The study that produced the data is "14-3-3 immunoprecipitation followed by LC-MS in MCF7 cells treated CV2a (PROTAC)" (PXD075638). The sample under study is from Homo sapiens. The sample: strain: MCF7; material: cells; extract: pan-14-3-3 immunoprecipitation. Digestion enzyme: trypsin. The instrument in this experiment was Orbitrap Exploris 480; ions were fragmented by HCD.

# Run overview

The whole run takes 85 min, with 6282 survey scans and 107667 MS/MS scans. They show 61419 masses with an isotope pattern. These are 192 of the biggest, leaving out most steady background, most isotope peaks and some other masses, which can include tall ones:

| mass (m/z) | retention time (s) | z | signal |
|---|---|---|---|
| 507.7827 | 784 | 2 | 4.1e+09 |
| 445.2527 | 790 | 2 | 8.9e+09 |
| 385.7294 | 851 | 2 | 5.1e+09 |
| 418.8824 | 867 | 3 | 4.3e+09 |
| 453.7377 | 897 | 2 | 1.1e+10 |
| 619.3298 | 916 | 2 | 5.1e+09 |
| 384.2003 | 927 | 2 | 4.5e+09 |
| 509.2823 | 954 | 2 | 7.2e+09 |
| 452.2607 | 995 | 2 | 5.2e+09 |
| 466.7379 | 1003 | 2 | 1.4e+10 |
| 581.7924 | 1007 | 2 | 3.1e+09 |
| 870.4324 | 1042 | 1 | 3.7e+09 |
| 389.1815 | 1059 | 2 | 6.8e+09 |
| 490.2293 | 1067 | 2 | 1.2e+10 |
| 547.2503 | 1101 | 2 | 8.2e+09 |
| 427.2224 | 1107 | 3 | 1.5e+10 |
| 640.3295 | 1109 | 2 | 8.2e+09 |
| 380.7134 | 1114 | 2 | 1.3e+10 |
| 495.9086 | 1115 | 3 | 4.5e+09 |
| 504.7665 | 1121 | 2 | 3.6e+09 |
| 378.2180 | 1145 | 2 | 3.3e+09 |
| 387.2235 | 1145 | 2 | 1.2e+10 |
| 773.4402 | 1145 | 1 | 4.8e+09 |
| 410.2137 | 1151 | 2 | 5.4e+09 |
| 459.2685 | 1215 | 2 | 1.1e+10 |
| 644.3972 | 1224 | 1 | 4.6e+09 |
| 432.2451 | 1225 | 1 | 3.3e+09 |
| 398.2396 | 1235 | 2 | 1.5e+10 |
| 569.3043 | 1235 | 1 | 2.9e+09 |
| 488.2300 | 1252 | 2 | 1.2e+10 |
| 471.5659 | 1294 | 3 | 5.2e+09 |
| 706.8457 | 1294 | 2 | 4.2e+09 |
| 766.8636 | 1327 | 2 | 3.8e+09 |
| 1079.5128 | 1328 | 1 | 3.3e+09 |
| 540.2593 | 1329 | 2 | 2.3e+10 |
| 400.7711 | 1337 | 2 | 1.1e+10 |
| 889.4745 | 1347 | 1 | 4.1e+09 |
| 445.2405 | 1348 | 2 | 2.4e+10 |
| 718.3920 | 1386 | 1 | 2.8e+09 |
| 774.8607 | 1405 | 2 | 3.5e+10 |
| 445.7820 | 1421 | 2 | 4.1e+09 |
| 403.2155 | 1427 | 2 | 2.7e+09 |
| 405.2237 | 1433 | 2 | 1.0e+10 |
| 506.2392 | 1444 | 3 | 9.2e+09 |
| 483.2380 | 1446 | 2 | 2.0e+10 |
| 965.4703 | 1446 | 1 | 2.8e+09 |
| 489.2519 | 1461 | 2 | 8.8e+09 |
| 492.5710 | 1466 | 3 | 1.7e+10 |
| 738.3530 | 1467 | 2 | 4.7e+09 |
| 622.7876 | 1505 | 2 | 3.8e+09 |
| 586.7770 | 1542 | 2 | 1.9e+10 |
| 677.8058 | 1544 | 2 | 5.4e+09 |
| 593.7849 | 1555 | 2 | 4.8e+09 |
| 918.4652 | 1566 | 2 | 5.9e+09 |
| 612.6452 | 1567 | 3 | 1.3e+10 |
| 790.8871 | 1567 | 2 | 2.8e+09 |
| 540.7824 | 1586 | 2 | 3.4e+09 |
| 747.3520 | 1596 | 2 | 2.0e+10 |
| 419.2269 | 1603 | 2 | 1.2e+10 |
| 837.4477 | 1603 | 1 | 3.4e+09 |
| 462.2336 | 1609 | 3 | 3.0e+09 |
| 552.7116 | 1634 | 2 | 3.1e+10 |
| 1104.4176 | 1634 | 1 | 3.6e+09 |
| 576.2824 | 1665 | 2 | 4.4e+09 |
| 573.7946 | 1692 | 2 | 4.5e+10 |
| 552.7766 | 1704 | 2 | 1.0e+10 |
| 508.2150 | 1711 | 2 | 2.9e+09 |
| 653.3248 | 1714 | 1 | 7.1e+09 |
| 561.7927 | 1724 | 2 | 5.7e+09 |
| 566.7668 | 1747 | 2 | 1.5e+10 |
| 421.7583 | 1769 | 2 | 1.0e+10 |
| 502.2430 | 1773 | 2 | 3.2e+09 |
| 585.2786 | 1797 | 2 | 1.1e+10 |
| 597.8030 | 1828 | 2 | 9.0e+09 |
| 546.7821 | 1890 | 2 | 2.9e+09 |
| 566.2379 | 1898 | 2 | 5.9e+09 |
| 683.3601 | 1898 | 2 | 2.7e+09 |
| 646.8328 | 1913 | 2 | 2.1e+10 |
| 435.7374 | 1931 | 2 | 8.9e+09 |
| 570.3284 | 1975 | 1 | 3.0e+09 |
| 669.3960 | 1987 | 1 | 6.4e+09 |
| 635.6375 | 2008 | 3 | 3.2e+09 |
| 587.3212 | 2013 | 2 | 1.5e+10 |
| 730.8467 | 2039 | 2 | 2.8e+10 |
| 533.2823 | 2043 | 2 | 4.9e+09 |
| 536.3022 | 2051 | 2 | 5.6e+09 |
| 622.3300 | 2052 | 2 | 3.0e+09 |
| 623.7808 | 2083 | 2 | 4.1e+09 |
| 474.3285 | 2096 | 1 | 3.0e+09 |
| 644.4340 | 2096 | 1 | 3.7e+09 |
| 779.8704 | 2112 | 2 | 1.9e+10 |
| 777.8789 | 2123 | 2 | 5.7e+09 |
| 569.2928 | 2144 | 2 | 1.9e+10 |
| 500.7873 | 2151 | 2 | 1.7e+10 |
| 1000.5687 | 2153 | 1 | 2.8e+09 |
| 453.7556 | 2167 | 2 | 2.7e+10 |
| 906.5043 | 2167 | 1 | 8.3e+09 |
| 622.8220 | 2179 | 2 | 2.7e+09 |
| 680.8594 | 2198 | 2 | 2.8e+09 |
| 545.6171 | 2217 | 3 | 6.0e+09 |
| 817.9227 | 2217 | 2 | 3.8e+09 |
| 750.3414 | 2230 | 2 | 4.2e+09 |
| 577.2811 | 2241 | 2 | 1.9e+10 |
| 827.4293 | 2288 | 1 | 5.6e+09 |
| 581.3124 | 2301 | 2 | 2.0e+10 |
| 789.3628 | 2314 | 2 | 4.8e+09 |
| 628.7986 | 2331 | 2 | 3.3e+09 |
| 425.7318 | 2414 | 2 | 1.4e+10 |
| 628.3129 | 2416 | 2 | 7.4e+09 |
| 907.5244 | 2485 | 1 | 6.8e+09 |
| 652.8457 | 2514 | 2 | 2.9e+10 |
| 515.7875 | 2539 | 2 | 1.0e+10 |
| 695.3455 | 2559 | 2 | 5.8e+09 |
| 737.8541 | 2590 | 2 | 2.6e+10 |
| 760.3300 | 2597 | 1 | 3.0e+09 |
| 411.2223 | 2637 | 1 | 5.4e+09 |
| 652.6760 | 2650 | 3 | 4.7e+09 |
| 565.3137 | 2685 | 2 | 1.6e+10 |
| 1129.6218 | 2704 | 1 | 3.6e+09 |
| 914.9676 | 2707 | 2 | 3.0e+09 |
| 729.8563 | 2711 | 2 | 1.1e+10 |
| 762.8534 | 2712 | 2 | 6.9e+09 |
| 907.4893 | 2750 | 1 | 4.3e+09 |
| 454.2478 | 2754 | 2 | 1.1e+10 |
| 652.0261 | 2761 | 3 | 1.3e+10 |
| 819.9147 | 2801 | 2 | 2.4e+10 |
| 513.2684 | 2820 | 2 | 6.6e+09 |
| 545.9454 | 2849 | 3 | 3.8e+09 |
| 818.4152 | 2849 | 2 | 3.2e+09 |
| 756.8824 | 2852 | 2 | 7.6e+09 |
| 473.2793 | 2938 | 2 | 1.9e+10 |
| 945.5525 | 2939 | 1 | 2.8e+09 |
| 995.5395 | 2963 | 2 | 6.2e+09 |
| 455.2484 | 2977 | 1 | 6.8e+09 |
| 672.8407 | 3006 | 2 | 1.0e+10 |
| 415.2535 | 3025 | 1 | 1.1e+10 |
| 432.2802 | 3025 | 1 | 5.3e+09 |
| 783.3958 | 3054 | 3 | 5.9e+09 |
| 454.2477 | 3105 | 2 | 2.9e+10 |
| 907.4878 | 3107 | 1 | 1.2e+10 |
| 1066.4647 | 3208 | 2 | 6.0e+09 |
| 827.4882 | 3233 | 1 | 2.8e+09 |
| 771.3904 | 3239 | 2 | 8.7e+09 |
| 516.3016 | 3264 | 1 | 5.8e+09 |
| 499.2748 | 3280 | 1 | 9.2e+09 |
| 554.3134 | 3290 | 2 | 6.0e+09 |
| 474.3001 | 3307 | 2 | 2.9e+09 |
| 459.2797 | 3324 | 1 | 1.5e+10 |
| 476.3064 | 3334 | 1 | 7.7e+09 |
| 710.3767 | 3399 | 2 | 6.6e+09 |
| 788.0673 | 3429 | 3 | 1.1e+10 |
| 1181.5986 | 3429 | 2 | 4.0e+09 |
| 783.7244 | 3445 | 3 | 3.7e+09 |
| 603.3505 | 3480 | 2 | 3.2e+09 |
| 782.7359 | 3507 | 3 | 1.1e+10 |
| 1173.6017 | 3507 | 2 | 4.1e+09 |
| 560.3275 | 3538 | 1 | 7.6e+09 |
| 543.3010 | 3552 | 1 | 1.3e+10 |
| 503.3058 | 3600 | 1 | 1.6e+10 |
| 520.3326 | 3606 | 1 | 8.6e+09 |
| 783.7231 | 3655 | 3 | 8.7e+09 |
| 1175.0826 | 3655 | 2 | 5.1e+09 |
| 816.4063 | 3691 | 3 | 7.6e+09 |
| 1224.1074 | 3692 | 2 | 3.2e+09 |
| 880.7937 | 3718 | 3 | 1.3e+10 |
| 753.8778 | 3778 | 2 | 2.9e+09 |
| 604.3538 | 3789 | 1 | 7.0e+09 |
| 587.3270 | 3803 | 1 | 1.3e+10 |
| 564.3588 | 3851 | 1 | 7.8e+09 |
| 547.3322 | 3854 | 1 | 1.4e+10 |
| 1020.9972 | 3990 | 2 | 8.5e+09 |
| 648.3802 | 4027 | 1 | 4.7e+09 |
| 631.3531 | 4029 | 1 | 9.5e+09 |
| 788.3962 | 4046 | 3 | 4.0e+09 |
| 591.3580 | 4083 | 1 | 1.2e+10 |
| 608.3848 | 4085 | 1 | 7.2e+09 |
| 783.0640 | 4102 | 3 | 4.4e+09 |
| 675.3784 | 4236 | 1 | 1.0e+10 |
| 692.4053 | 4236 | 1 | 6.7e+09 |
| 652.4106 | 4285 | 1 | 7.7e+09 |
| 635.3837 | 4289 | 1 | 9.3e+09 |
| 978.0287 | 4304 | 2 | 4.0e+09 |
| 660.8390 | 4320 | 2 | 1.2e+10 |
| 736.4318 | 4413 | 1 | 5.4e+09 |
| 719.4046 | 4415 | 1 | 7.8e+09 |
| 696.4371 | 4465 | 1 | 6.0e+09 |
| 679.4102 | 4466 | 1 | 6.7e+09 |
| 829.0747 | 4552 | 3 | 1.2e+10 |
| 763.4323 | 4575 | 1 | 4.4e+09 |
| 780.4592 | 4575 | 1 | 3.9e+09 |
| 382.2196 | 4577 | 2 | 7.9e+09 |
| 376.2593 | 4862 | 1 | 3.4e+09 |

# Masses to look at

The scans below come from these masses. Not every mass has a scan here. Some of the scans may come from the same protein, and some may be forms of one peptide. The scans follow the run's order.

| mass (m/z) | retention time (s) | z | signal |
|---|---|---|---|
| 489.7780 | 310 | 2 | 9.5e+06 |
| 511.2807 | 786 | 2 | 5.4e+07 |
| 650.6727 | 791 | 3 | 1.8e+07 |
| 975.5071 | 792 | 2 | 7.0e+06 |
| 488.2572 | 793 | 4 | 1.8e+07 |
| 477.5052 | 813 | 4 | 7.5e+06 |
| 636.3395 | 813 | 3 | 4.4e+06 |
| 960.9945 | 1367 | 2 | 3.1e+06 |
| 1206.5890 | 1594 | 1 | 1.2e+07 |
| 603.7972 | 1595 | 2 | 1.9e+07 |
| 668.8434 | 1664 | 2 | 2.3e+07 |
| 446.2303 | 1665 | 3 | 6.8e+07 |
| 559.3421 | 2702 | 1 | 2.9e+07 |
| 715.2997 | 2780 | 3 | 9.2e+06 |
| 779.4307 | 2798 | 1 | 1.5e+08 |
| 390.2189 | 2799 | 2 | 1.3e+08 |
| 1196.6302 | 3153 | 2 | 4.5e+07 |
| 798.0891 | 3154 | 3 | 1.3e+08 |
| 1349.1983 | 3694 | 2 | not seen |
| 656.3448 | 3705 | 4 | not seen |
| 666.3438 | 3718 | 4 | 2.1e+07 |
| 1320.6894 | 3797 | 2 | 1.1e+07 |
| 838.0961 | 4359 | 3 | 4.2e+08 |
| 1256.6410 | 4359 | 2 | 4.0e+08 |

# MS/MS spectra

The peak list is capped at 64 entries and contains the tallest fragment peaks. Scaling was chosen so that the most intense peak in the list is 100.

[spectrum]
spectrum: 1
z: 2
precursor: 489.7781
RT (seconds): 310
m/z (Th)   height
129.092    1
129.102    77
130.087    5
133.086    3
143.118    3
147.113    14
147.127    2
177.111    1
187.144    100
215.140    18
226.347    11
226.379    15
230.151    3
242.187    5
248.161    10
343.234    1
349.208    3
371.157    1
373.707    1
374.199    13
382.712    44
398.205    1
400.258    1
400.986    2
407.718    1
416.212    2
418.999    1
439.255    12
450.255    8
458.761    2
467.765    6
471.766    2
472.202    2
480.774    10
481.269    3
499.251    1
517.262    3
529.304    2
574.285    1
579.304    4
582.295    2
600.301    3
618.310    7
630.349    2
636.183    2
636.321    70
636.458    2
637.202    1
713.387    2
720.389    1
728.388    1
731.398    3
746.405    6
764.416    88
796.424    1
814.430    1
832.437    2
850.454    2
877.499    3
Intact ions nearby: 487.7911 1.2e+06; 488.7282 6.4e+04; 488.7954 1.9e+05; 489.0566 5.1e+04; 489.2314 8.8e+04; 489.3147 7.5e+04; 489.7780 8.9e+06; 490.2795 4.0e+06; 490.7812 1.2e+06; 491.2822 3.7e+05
Ranking:
1. TLKGETTTK	99%
From: Immunoglobulin G-binding protein G (spg, P06654, Streptococcus sp.), a common contaminant
Peak assignments:
  129.102 y1-H2O
  130.087 y1-NH3
  147.113 y1
  187.144 a2
  215.140 b2
  230.151 y2-H2O
  242.187 int. LK
  248.161 y2
  343.234 b3
  349.208 y3
  373.707 y7-H2O^2
  374.199 y7-NH3^2
  382.712 y7^2
  400.258 b4
  407.718 b8-H2O^2
  416.212 int. KGET
  439.255 y8^2
  450.255 y4
  480.774 prec-H2O^2
  481.269 prec-NH3^2
  529.304 b5
  579.304 y5
  618.310 y6-H2O
  630.349 b6
  636.321 y6
  713.387 b7-H2O
  731.398 b7
  746.405 y7-H2O
  764.416 y7
  814.430 b8-H2O
  832.437 b8
  877.499 y8

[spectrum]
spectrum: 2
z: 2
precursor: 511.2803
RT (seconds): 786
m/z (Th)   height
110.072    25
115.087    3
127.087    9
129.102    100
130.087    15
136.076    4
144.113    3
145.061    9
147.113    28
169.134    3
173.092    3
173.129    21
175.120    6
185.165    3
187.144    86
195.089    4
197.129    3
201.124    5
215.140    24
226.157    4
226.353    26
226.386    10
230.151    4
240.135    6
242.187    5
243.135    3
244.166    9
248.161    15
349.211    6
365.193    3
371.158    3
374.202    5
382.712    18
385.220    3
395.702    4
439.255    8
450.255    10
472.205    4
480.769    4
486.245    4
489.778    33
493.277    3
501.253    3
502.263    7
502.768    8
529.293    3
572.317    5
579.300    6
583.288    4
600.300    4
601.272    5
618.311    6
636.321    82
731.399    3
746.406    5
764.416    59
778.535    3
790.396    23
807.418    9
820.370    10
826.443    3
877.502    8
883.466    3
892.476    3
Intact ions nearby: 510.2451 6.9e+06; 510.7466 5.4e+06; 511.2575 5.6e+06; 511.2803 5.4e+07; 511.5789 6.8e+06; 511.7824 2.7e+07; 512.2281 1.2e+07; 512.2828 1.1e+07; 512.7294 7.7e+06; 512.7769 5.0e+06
Relative to scan 1, the neutral mass is about 43.00 Da heavier. Shared peaks include that scan's y3, y4, y5, y6, y7, y7^2, y8 and y8^2.
Ranking:
1. (carb)-TLKGETTTK	90%
From: Immunoglobulin G-binding protein G (spg, P06654, Streptococcus sp.), a common contaminant
Peak assignments:
  129.102 y1-H2O
  130.087 y1-NH3
  145.061 b1
  147.113 y1
  230.151 a2
  240.135 b2-H2O
  248.161 y2
  349.211 y3
  374.202 y7-NH3^2
  382.712 y7^2
  439.255 y8^2
  450.255 y4
  502.768 prec-NH3^2
  579.300 y5
  618.311 y6-H2O
  636.321 y6
  746.406 y7-H2O
  764.416 y7
  877.502 y8

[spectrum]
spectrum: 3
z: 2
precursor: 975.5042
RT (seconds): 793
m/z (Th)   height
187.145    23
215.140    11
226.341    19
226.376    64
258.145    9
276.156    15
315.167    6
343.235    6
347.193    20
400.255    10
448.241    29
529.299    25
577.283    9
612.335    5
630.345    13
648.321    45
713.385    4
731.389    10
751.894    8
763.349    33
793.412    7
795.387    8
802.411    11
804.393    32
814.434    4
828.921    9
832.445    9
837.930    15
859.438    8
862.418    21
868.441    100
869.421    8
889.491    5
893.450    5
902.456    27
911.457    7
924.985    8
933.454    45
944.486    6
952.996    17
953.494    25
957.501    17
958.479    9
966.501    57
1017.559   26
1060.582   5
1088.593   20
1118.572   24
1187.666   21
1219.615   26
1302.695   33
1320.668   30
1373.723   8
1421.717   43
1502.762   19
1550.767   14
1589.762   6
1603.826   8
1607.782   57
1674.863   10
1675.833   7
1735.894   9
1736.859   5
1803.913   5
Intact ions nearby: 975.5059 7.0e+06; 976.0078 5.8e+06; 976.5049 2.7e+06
Relative to scan 1, the neutral mass is about 971.45 Da heavier. The peaks in common include scan 1's b2, b3, b4, b5, b6, b7 and b8. Shifted by that mass: scan 1's y1 to 1118.572 (y10 here), y2 to 1219.615 (y11 here), y3 to 1320.668 (y12 here), y4 to 1421.717 (y13 here), y5 to 1550.767 (y14 here).
Ranking:
1. TLKGETTTK(cam)AVDAETAEK	90%
From: Immunoglobulin G-binding protein G (spg, P06654, Streptococcus sp.), a common contaminant
Peak assignments:
  187.145 a2
  215.140 b2
  258.145 y2-H2O
  276.156 y2
  315.167 int. KGE
  343.235 b3
  347.193 y3
  400.255 b4
  448.241 y4
  529.299 b5
  577.283 y5
  612.335 b6-H2O
  630.345 b6
  648.321 y6
  713.385 b7-H2O
  731.389 b7
  751.894 b14^2
  763.349 y7
  793.412 b15-H2O^2
  795.387 y15-H2O^2
  802.411 b15^2
  804.393 y15^2
  814.434 b8-H2O
  828.921 b16-H2O^2
  832.445 b8
  837.930 b16^2
  859.438 y16-H2O^2
  862.418 y8
  868.441 y16^2
  893.450 b17-H2O^2
  902.456 b17^2
  924.985 y17^2
  933.454 y9
  966.501 prec-H2O^2
  1017.559 b9
  1088.593 b10
  1118.572 y10
  1187.666 b11
  1219.615 y11
  1302.695 b12
  1320.668 y12
  1373.723 b13
  1421.717 y13
  1502.762 b14
  1550.767 y14
  1589.762 y15-H2O
  1603.826 b15
  1607.782 y15
  1674.863 b16
  1803.913 b17

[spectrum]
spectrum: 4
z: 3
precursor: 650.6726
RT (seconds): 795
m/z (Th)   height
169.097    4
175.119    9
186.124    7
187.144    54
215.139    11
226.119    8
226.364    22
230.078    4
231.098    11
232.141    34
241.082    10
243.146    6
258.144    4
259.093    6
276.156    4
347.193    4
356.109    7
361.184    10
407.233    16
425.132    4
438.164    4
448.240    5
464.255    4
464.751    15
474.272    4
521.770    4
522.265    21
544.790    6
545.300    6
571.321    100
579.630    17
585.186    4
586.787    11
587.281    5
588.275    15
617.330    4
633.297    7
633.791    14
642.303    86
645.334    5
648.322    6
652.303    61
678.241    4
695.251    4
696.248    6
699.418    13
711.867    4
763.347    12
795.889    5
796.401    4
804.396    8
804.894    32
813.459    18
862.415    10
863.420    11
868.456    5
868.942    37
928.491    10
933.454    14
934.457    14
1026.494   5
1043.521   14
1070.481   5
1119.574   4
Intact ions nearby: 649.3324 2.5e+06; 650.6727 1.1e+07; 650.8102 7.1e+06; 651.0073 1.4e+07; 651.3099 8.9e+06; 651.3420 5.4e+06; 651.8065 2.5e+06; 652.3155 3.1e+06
Ranking:
1. TLKGETTTK(cam)AVDAETAEK	50%
2. TLKGE(cam)TTTKAVDAETAEK	15%
The site of the modification is ambiguous.
From: Immunoglobulin G-binding protein G (spg, P06654, Streptococcus sp.), a common contaminant, if the peptide is right
Peak assignments, taking the likeliest candidate:
  187.144 a2
  215.139 b2
  258.144 y2-H2O
  276.156 y2
  347.193 y3
  448.240 y4
  648.322 y6
  763.347 y7
  804.396 y15^2
  862.415 y8
  933.454 y9
  934.457 y9 isotope

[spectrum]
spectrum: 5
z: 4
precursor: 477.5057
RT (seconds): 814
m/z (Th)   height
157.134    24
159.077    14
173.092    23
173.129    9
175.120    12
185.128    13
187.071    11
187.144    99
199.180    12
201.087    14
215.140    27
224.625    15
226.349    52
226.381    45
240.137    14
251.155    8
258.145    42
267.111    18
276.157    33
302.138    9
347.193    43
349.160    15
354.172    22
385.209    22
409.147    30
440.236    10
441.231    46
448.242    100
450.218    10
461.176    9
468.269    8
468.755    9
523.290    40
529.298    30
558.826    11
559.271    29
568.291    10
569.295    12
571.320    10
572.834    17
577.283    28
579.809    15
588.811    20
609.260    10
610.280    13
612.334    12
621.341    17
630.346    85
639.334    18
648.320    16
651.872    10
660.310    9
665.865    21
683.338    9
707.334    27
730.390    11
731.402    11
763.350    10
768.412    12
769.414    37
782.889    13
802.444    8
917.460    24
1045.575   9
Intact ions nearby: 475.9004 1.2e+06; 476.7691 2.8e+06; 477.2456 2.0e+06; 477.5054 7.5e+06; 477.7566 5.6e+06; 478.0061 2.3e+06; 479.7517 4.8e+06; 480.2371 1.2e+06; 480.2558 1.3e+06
Compared with scan 3, this peptide measures about 43.00 Da lighter. Shared peaks include scan 3's b6, b7, y2, y3, y4, y5, y6 and y7. Moved by the same mass, divided by the ion's charge: scan 3's b14^2 to 730.390, y15^2 to 782.889.
Ranking:
1. TLKGETTTK(me)AVDAETAEK	85%
From: Immunoglobulin G-binding protein G (spg, P06654, Streptococcus sp.), a common contaminant
Peak assignments:
  159.077 int. GE-CO
  173.092 int. TA
  187.071 int. GE
  187.144 a2
  201.087 int. AE
  215.140 b2
  224.625 y4^2
  258.145 y2-H2O
  276.157 y2
  302.138 int. AET
  347.193 y3
  448.242 y4
  529.298 b5
  559.271 y5-H2O
  572.834 b11^2
  577.283 y5
  579.809 y11-H2O^2
  588.811 y11^2
  612.334 b6-H2O
  621.341 b12-H2O^2
  630.346 b6
  639.334 y12^2
  648.320 y6
  665.865 b13^2
  730.390 b14^2
  731.402 b7
  763.350 y7
  782.889 y15^2

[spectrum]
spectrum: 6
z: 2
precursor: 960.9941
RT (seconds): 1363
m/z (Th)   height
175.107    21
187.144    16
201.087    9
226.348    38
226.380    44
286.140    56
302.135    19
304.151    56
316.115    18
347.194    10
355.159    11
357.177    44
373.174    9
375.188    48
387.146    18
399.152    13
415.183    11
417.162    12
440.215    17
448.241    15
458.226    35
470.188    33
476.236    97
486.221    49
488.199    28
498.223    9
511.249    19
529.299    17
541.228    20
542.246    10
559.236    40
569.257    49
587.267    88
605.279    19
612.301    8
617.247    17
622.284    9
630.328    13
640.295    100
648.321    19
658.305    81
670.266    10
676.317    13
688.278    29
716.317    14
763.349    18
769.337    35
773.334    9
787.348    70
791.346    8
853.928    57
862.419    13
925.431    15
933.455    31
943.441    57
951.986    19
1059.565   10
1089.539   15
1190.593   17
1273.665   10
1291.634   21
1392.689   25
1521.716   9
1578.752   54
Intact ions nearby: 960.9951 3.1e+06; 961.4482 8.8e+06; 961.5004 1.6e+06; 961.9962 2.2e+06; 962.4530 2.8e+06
Relative to scan 3, this peptide measures about 29.02 Da lighter. Shared peaks include that scan's b5. Shifted by that mass: that scan's y10 to 1089.539, y11 to 1190.593, y12 to 1291.634, y13 to 1392.689, y15 to 1578.752.
Ranking:
1. TLKGETTTKAVDAETAEK(fo)	75%
2. TLKGETTTK(fo)AVDAETAEK	10%
The site of the modification is ambiguous.
From: Immunoglobulin G-binding protein G (spg, P06654, Streptococcus sp.), a common contaminant
Peak assignments, taking the likeliest candidate:
  175.107 y1
  187.144 a2
  201.087 int. AE
  286.140 y2-H2O
  302.135 int. AET
  304.151 y2
  316.115 int. DAE
  357.177 y3-H2O
  373.174 int. AETA
  375.188 y3
  415.183 int. VDAE
  417.162 int. DAET
  458.226 y4-H2O
  476.236 y4
  529.299 b5
  587.267 y5-H2O
  605.279 y5
  658.305 y6-H2O
  676.317 y6
  773.334 y7-H2O
  791.346 y7
  853.928 y16^2
  943.441 y9-H2O
  951.986 prec-H2O^2
  1089.539 y10
  1190.593 y11
  1291.634 y12
  1392.689 y13
  1578.752 y15

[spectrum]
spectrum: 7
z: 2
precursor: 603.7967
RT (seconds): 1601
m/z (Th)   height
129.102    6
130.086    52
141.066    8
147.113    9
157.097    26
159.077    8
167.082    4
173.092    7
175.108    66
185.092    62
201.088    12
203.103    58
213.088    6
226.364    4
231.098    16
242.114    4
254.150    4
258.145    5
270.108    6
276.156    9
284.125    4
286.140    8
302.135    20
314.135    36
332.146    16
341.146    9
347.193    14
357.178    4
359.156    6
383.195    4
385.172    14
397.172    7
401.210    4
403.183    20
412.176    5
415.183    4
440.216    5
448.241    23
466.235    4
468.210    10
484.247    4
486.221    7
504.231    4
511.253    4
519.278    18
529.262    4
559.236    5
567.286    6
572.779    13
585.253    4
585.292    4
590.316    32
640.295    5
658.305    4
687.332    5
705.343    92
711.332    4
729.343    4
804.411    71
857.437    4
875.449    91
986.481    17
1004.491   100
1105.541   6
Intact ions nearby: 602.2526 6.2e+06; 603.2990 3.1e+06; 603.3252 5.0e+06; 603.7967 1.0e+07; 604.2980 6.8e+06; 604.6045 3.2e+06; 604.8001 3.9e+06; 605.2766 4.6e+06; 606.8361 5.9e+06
Ranking:
1. TTEAVDAATAEK	99%
From: Immunoglobulin G-binding protein G (spg, P06654, Streptococcus sp.), a common contaminant
Peak assignments:
  129.102 y1-H2O
  130.086 y1-NH3
  147.113 y1
  173.092 int. AT
  175.108 a2
  185.092 b2-H2O
  201.088 int. EA
  203.103 b2
  213.088 int. TE-H2O
  231.098 int. TE
  258.145 y2-H2O
  276.156 y2
  284.125 int. TEA-H2O
  286.140 int. AVD
  302.135 int. TEA
  314.135 b3-H2O
  332.146 b3
  347.193 y3
  357.178 int. AVDA
  359.156 int. DAAT
  385.172 b4-H2O
  403.183 b4
  415.183 int. EAVD
  448.241 y4
  519.278 y5
  590.316 y6
  687.332 y7-H2O
  705.343 y7
  804.411 y8
  857.437 y9-H2O
  875.449 y9
  986.481 y10-H2O
  1004.491 y10
  1105.541 y11

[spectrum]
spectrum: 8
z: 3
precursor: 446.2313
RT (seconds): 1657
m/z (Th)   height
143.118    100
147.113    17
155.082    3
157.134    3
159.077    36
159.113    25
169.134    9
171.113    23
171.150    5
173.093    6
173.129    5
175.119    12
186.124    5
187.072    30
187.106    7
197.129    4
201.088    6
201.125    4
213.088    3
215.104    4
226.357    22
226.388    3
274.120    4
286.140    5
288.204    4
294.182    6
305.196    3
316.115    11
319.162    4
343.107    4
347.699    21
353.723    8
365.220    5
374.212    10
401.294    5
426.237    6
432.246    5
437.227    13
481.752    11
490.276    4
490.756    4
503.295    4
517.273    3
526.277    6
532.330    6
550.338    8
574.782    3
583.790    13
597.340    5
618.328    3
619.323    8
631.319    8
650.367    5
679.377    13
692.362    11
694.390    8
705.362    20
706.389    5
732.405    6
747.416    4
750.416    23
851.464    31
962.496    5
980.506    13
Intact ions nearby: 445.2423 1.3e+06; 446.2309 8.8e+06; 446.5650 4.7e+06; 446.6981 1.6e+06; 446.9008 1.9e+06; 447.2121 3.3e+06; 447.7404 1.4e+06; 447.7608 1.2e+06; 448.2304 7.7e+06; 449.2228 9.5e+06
Ranking:
1. AVDAETAEK(cam)AFK	90%
From: Immunoglobulin G-binding protein G (spg, P06654, Streptococcus sp.), a common contaminant
Peak assignments:
  143.118 a2
  147.113 y1
  155.082 int. TA-H2O
  159.077 int. DA-CO
  171.113 b2
  173.093 int. TA
  187.072 int. DA
  187.106 int. VD-CO
  201.088 int. AE
  215.104 int. VD
  286.140 b3
  294.182 y2
  316.115 int. DAE
  365.220 y3
  426.237 y7^2
  481.752 y8-H2O^2
  490.756 y8^2
  517.273 y9-H2O^2
  526.277 y9^2
  550.338 y4
  574.782 y10-H2O^2
  583.790 y10^2
  679.377 y5
  732.405 y6-H2O
  750.416 y6
  851.464 y7
  962.496 y8-H2O
  980.506 y8

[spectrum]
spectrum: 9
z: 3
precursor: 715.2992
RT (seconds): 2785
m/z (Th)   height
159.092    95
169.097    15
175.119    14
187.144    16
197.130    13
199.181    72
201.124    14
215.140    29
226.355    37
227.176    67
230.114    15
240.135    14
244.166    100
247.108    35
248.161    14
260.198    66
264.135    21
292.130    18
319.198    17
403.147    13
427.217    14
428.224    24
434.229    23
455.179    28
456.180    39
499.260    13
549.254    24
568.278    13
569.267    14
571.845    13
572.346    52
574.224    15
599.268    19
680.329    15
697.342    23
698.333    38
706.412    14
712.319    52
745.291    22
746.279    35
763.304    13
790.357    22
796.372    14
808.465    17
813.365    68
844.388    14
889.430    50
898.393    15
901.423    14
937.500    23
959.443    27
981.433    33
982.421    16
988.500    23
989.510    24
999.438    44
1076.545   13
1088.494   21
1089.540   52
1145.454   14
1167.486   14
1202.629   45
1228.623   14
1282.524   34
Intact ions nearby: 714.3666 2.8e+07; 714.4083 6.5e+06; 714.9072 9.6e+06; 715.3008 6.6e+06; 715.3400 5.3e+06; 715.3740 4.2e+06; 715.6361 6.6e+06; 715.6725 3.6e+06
Ranking:
1. QYANDNGVDGE(-h2o)WTYDDATK	65%
2. QYANDNGVD(-h2o)GEWTYDDATK	20%
The site of the modification is ambiguous.
From: Immunoglobulin G-binding protein G (spg, P06654, Streptococcus sp.), a common contaminant
Peak assignments, taking the likeliest candidate:
  159.092 immonium W
  248.161 y2
  264.135 a2
  292.130 b2
  319.198 y3
  403.147 int. DDAT
  434.229 y4
  549.254 y5
  574.224 b5-H2O
  712.319 y6
  745.291 b7-H2O
  746.279 b7-NH3
  763.304 b7
  813.365 y7
  981.433 y8-H2O
  982.421 y8-NH3
  999.438 y8
  1145.454 b11
  1167.486 y10
  1282.524 y11

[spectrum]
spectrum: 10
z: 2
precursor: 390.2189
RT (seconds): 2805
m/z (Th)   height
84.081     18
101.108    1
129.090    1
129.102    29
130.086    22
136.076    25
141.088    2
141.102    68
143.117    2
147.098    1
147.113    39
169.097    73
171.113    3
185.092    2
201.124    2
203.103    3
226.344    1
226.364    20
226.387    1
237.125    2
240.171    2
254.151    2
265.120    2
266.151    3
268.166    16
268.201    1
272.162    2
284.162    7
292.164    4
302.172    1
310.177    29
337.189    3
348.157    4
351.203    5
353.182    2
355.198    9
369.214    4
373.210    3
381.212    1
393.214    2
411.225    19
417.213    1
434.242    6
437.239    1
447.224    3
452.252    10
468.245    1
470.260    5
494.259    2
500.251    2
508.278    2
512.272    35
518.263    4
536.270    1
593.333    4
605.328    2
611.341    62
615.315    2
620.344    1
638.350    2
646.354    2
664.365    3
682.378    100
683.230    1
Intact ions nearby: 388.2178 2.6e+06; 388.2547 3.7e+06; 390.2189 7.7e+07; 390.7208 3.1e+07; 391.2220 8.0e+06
Ranking:
1. PAVTTYK	99%
From: Immunoglobulin G-binding protein G (spg, P06654, Streptococcus sp.), a common contaminant
Peak assignments:
  84.081 immonium K-NH3
  101.108 immonium K
  129.102 y1-H2O
  130.086 y1-NH3
  136.076 immonium Y
  141.102 a2
  143.117 int. AV-CO
  147.113 y1
  169.097 b2
  171.113 int. AV
  185.092 int. TT-H2O
  201.124 int. VT
  203.103 int. TT
  237.125 int. TY-CO
  240.171 a3
  254.151 int. AVT-H2O
  265.120 int. TY
  268.166 b3
  272.162 int. AVT
  284.162 int. VTT-H2O
  292.164 y2-H2O
  302.172 int. VTT
  310.177 y2
  351.203 b4-H2O
  369.214 b4
  373.210 int. AVTT
  381.212 prec-H2O^2
  393.214 y3-H2O
  411.225 y3
  452.252 b5-H2O
  470.260 b5
  494.259 y4-H2O
  512.272 y4
  593.333 y5-H2O
  611.341 y5
  615.315 b6-H2O
  664.365 y6-H2O
  682.378 y6

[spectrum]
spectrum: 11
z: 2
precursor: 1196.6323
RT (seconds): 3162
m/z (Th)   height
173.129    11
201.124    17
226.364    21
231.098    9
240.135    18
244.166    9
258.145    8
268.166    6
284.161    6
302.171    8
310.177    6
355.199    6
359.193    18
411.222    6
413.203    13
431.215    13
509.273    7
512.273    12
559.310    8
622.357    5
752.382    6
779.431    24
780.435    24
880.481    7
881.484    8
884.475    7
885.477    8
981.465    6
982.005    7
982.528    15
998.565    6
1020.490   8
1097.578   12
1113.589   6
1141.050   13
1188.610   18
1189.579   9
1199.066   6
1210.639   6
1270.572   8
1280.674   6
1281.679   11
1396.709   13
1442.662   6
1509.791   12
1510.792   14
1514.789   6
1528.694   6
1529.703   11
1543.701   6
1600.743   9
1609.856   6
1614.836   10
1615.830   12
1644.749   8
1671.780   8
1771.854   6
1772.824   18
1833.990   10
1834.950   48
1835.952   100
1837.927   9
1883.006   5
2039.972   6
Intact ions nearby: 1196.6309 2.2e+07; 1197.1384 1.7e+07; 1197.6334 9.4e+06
Compared with scan 10, this peptide measures about 1612.83 Da heavier. The peaks in common include that scan's y2, y3 and y4.
Ranking:
1. TVTEKPEVIDASELTPAVTTYK	99%
From: Immunoglobulin G-binding protein G (spg, P06654, Streptococcus sp.), a common contaminant
Peak assignments:
  173.129 a2
  201.124 b2
  268.166 int. PAV
  284.161 b3-H2O
  302.171 b3
  310.177 y2
  355.199 int. EKP
  359.193 int. TEK
  411.222 y3
  413.203 b4-H2O
  431.215 b4
  512.273 y4
  559.310 b5
  779.431 y7
  780.435 y7 isotope
  880.481 y8
  881.484 y8 isotope
  884.475 b8
  1280.674 y12

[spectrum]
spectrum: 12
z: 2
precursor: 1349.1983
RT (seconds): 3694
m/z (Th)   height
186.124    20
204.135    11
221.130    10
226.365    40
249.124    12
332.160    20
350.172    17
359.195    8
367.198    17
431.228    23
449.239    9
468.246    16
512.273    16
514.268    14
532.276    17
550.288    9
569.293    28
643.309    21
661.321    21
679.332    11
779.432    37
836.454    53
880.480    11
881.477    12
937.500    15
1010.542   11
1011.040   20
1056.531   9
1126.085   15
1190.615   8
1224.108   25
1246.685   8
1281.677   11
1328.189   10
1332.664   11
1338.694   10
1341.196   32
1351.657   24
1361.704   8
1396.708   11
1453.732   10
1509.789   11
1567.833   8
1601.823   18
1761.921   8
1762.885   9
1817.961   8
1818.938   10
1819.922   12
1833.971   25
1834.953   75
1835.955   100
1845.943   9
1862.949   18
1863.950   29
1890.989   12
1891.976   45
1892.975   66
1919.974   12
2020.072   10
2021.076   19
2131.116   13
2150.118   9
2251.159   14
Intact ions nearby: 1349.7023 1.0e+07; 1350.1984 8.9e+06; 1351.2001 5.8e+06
Ranking: no peptide assigned

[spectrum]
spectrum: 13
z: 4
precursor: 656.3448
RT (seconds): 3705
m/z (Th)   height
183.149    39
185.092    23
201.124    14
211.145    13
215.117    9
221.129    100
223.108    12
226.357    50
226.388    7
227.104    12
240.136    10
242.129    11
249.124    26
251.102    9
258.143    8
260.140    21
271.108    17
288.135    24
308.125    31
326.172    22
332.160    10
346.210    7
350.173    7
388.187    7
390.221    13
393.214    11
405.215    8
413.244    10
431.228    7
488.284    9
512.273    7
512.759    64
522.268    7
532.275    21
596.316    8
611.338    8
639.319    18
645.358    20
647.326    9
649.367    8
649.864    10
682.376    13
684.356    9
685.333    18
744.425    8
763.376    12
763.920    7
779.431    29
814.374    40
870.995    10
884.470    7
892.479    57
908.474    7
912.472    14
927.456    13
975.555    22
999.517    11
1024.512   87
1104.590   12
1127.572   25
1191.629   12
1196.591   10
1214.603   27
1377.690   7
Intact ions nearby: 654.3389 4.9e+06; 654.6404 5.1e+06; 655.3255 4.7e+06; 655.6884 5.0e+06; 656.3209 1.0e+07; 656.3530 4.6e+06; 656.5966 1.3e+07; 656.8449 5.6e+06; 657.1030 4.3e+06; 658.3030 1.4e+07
Ranking:
1. TFTVTEKPEVIDASELT(-h2o)PAVTTYK	35%
From: Immunoglobulin G-binding protein G (spg, P06654, Streptococcus sp.), a common contaminant, if the peptide is right
Peak assignments:
  221.129 a2
  249.124 b2
  326.172 int. PEV
  332.160 b3-H2O
  350.173 b3
  390.221 y7^2
  393.214 y3-H2O
  431.228 b4-H2O
  488.284 y9^2
  512.273 y4
  532.275 b5-H2O
  596.316 y11^2
  611.338 y5
  682.376 y6
  779.431 y7
  908.474 y17^2
  975.555 y9
  1104.590 y10
  1191.629 y11
  1377.690 y13

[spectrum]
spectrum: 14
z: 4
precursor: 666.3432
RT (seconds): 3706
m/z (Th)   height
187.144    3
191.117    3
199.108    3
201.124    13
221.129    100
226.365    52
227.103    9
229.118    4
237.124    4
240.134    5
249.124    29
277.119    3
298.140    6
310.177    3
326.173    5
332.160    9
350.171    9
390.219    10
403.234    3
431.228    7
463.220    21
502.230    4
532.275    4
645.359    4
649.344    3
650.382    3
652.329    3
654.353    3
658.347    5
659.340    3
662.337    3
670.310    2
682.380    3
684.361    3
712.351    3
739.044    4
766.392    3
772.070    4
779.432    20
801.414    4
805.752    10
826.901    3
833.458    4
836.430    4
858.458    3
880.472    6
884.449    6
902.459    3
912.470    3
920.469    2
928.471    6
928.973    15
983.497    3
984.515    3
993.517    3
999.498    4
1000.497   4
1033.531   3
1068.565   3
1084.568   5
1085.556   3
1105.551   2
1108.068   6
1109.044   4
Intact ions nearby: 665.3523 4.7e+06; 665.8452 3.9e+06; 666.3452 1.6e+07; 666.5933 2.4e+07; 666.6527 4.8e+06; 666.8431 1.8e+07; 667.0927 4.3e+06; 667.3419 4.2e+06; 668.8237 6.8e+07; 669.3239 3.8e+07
Ranking:
1. TFTVTEKPEVIDASELTPAVTTYK, carrying a sodium ion in place of a proton (+21.982 Da) at an undetermined site	40%
From: Immunoglobulin G-binding protein G (spg, P06654, Streptococcus sp.), a common contaminant, if the peptide is right
Peak assignments:
  199.108 int. TP
  201.124 int. TV
  221.129 a2
  227.103 int. PE
  229.118 int. EV
  249.124 b2
  310.177 y2
  326.173 int. PEV
  332.160 b3-H2O
  350.171 b3
  390.219 y7^2
  431.228 b4-H2O
  463.220 int. E(na)LTP
  532.275 b5-H2O
  682.380 y6
  779.432 y7
  880.472 y8
  928.471 y17^2
  1033.531 b9

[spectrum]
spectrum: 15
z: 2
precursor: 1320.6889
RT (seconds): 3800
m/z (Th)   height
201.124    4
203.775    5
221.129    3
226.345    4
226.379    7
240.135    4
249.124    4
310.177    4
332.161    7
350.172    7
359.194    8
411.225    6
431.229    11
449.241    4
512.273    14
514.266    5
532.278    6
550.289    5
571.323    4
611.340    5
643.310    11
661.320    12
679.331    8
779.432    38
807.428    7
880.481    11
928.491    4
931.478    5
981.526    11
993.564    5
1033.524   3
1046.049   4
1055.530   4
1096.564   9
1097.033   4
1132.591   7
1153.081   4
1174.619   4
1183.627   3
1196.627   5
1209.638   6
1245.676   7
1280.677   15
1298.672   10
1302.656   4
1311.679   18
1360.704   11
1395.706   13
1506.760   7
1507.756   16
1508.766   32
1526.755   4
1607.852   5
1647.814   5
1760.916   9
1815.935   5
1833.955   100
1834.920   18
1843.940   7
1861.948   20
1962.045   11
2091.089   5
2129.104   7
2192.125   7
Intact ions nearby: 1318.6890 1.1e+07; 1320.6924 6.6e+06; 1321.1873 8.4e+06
Compared with scan 11, the neutral mass is about 248.11 Da heavier. Shared peaks include that scan's y2, y3, y4, y7, y8 and y12. Moved by the same mass: that scan's b2 to 449.241 (b4 here), b3 to 550.289 (b5 here), b4 to 679.331 (b6 here), b5 to 807.428 (b7 here), b8 to 1132.591 (b10 here).
Ranking:
1. TFTVTEKPEVIDASELTPAVTTYK	99%
From: Immunoglobulin G-binding protein G (spg, P06654, Streptococcus sp.), a common contaminant
Peak assignments:
  201.124 int. TV
  221.129 a2
  249.124 b2
  310.177 y2
  332.161 b3-H2O
  350.172 b3
  359.194 int. TEK
  411.225 y3
  431.229 b4-H2O
  449.241 b4
  512.273 y4
  532.278 b5-H2O
  550.289 b5
  611.340 y5
  661.320 b6-H2O
  679.331 b6
  779.432 y7
  807.428 b7
  880.481 y8
  931.478 b17^2
  981.526 y18^2
  993.564 y9
  1033.524 b9
  1046.049 y19^2
  1096.564 y20^2
  1132.591 b10
  1196.627 y22^2
  1209.638 y11
  1245.676 b11
  1280.677 y12
  1311.679 prec-H2O^2
  1360.704 b12
  1395.706 y13
  1607.852 y15
  1647.814 b15
  1815.935 y17-H2O
  1833.955 y17
  1843.940 b17-H2O
  1861.948 b17
  1962.045 y18
  2091.089 y19
  2129.104 b20
  2192.125 y20

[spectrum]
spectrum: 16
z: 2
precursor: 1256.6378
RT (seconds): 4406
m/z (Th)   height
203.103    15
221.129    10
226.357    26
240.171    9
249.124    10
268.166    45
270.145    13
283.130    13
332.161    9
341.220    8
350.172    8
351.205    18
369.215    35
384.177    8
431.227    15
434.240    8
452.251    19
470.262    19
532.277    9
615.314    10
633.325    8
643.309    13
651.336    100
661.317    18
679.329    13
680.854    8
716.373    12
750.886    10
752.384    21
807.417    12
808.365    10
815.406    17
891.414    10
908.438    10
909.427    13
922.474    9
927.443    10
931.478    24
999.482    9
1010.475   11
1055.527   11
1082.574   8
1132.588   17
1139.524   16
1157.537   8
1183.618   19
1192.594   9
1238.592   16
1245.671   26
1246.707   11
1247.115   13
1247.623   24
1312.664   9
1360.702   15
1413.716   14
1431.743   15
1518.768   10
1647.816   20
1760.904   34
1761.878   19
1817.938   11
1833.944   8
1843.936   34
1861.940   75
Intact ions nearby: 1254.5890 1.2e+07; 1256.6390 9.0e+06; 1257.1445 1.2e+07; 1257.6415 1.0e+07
Against scan 15, this peptide measures about 128.10 Da lighter. The peaks in common include scan 15's b3, b6, b10, b11, b12, b15, b17 and b17^2. Moved by the same mass: scan 15's y3 to 283.130 (y2 here), y4 to 384.177 (y3 here), y7 to 651.336 (y6 here), y8 to 752.384 (y7 here), y18 to 1833.944 (y17 here).
Ranking:
1. TFTVTEKPEVIDASELTPAVTTY	99%
From: Immunoglobulin G-binding protein G (spg, P06654, Streptococcus sp.), a common contaminant
Peak assignments:
  203.103 int. TT
  221.129 a2
  249.124 b2
  268.166 int. PAV
  270.145 int. TPA
  283.130 y2
  332.161 b3-H2O
  350.172 b3
  369.215 int. TPAV
  384.177 y3
  431.227 b4-H2O
  470.262 int. PAVTT
  532.277 b5-H2O
  633.325 y6-H2O
  651.336 y6
  661.317 b6-H2O
  679.329 b6
  680.854 b12^2
  716.373 b13^2
  750.886 b14-H2O^2
  752.384 y7
  815.406 b15-H2O^2
  922.474 b17-H2O^2
  931.478 b17^2
  1132.588 b10
  1245.671 b11
  1247.623 prec-H2O^2
  1360.702 b12
  1413.716 b13-H2O
  1431.743 b13
  1518.768 b14
  1647.816 b15
  1760.904 b16
  1833.944 y17
  1843.936 b17-H2O
  1861.940 b17

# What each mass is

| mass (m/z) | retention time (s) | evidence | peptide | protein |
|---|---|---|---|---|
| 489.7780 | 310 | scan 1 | TLKGETTTK | spg of Streptococcus sp., a contaminant |
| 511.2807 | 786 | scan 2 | (carb)-TLKGETTTK | spg of Streptococcus sp., a contaminant |
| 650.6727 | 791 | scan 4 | TLKGETTTK(cam)AVDAETAEK (only a guess) | spg of Streptococcus sp., a contaminant, if the peptide is right |
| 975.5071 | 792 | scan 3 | TLKGETTTK(cam)AVDAETAEK | spg of Streptococcus sp., a contaminant |
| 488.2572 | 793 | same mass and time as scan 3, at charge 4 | TLKGETTTK(cam)AVDAETAEK | spg of Streptococcus sp., a contaminant |
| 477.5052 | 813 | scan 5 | TLKGETTTK(me)AVDAETAEK | spg of Streptococcus sp., a contaminant |
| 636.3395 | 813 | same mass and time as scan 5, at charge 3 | TLKGETTTK(me)AVDAETAEK | spg of Streptococcus sp., a contaminant |
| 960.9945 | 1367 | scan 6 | TLKGETTTKAVDAETAEK(fo) (site uncertain) | spg of Streptococcus sp., a contaminant |
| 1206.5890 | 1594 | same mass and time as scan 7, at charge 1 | TTEAVDAATAEK | spg of Streptococcus sp., a contaminant |
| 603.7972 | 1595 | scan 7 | TTEAVDAATAEK | spg of Streptococcus sp., a contaminant |
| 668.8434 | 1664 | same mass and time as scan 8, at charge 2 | AVDAETAEK(cam)AFK | spg of Streptococcus sp., a contaminant |
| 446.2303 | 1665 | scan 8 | AVDAETAEK(cam)AFK | spg of Streptococcus sp., a contaminant |
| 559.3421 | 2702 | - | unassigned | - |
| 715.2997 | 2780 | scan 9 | QYANDNGVDGE(-h2o)WTYDDATK (site uncertain) | spg of Streptococcus sp., a contaminant |
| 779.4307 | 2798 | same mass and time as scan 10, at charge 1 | PAVTTYK | spg of Streptococcus sp., a contaminant |
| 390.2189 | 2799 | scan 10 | PAVTTYK | spg of Streptococcus sp., a contaminant |
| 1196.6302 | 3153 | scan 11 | TVTEKPEVIDASELTPAVTTYK | spg of Streptococcus sp., a contaminant |
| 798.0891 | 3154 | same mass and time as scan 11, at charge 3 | TVTEKPEVIDASELTPAVTTYK | spg of Streptococcus sp., a contaminant |
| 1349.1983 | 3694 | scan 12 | unassigned | - |
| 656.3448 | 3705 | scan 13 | TFTVTEKPEVIDASELT(-h2o)PAVTTYK (only a guess) | spg of Streptococcus sp., a contaminant, if the peptide is right |
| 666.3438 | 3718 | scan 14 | TFTVTEKPEVIDASELTPAVTTYK with a sodium ion in place of a proton (+21.982 Da); the site is not settled (only a guess) | spg of Streptococcus sp., a contaminant, if the peptide is right |
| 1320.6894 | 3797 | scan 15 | TFTVTEKPEVIDASELTPAVTTYK | spg of Streptococcus sp., a contaminant |
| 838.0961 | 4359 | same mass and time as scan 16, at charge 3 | TFTVTEKPEVIDASELTPAVTTY | spg of Streptococcus sp., a contaminant |
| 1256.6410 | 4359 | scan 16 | TFTVTEKPEVIDASELTPAVTTY | spg of Streptococcus sp., a contaminant |

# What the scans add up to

- Scans 1, 2, 3, 5, 6, 7, 8, 9, 10, 11, 15 and 16: 9 peptides of Immunoglobulin G-binding protein G (spg, P06654, Streptococcus sp.), a common contaminant. These scans cover residues 243-254, 258-300 and 307-327 of its 448 residues. Scans 4, 13 and 14 may belong here too.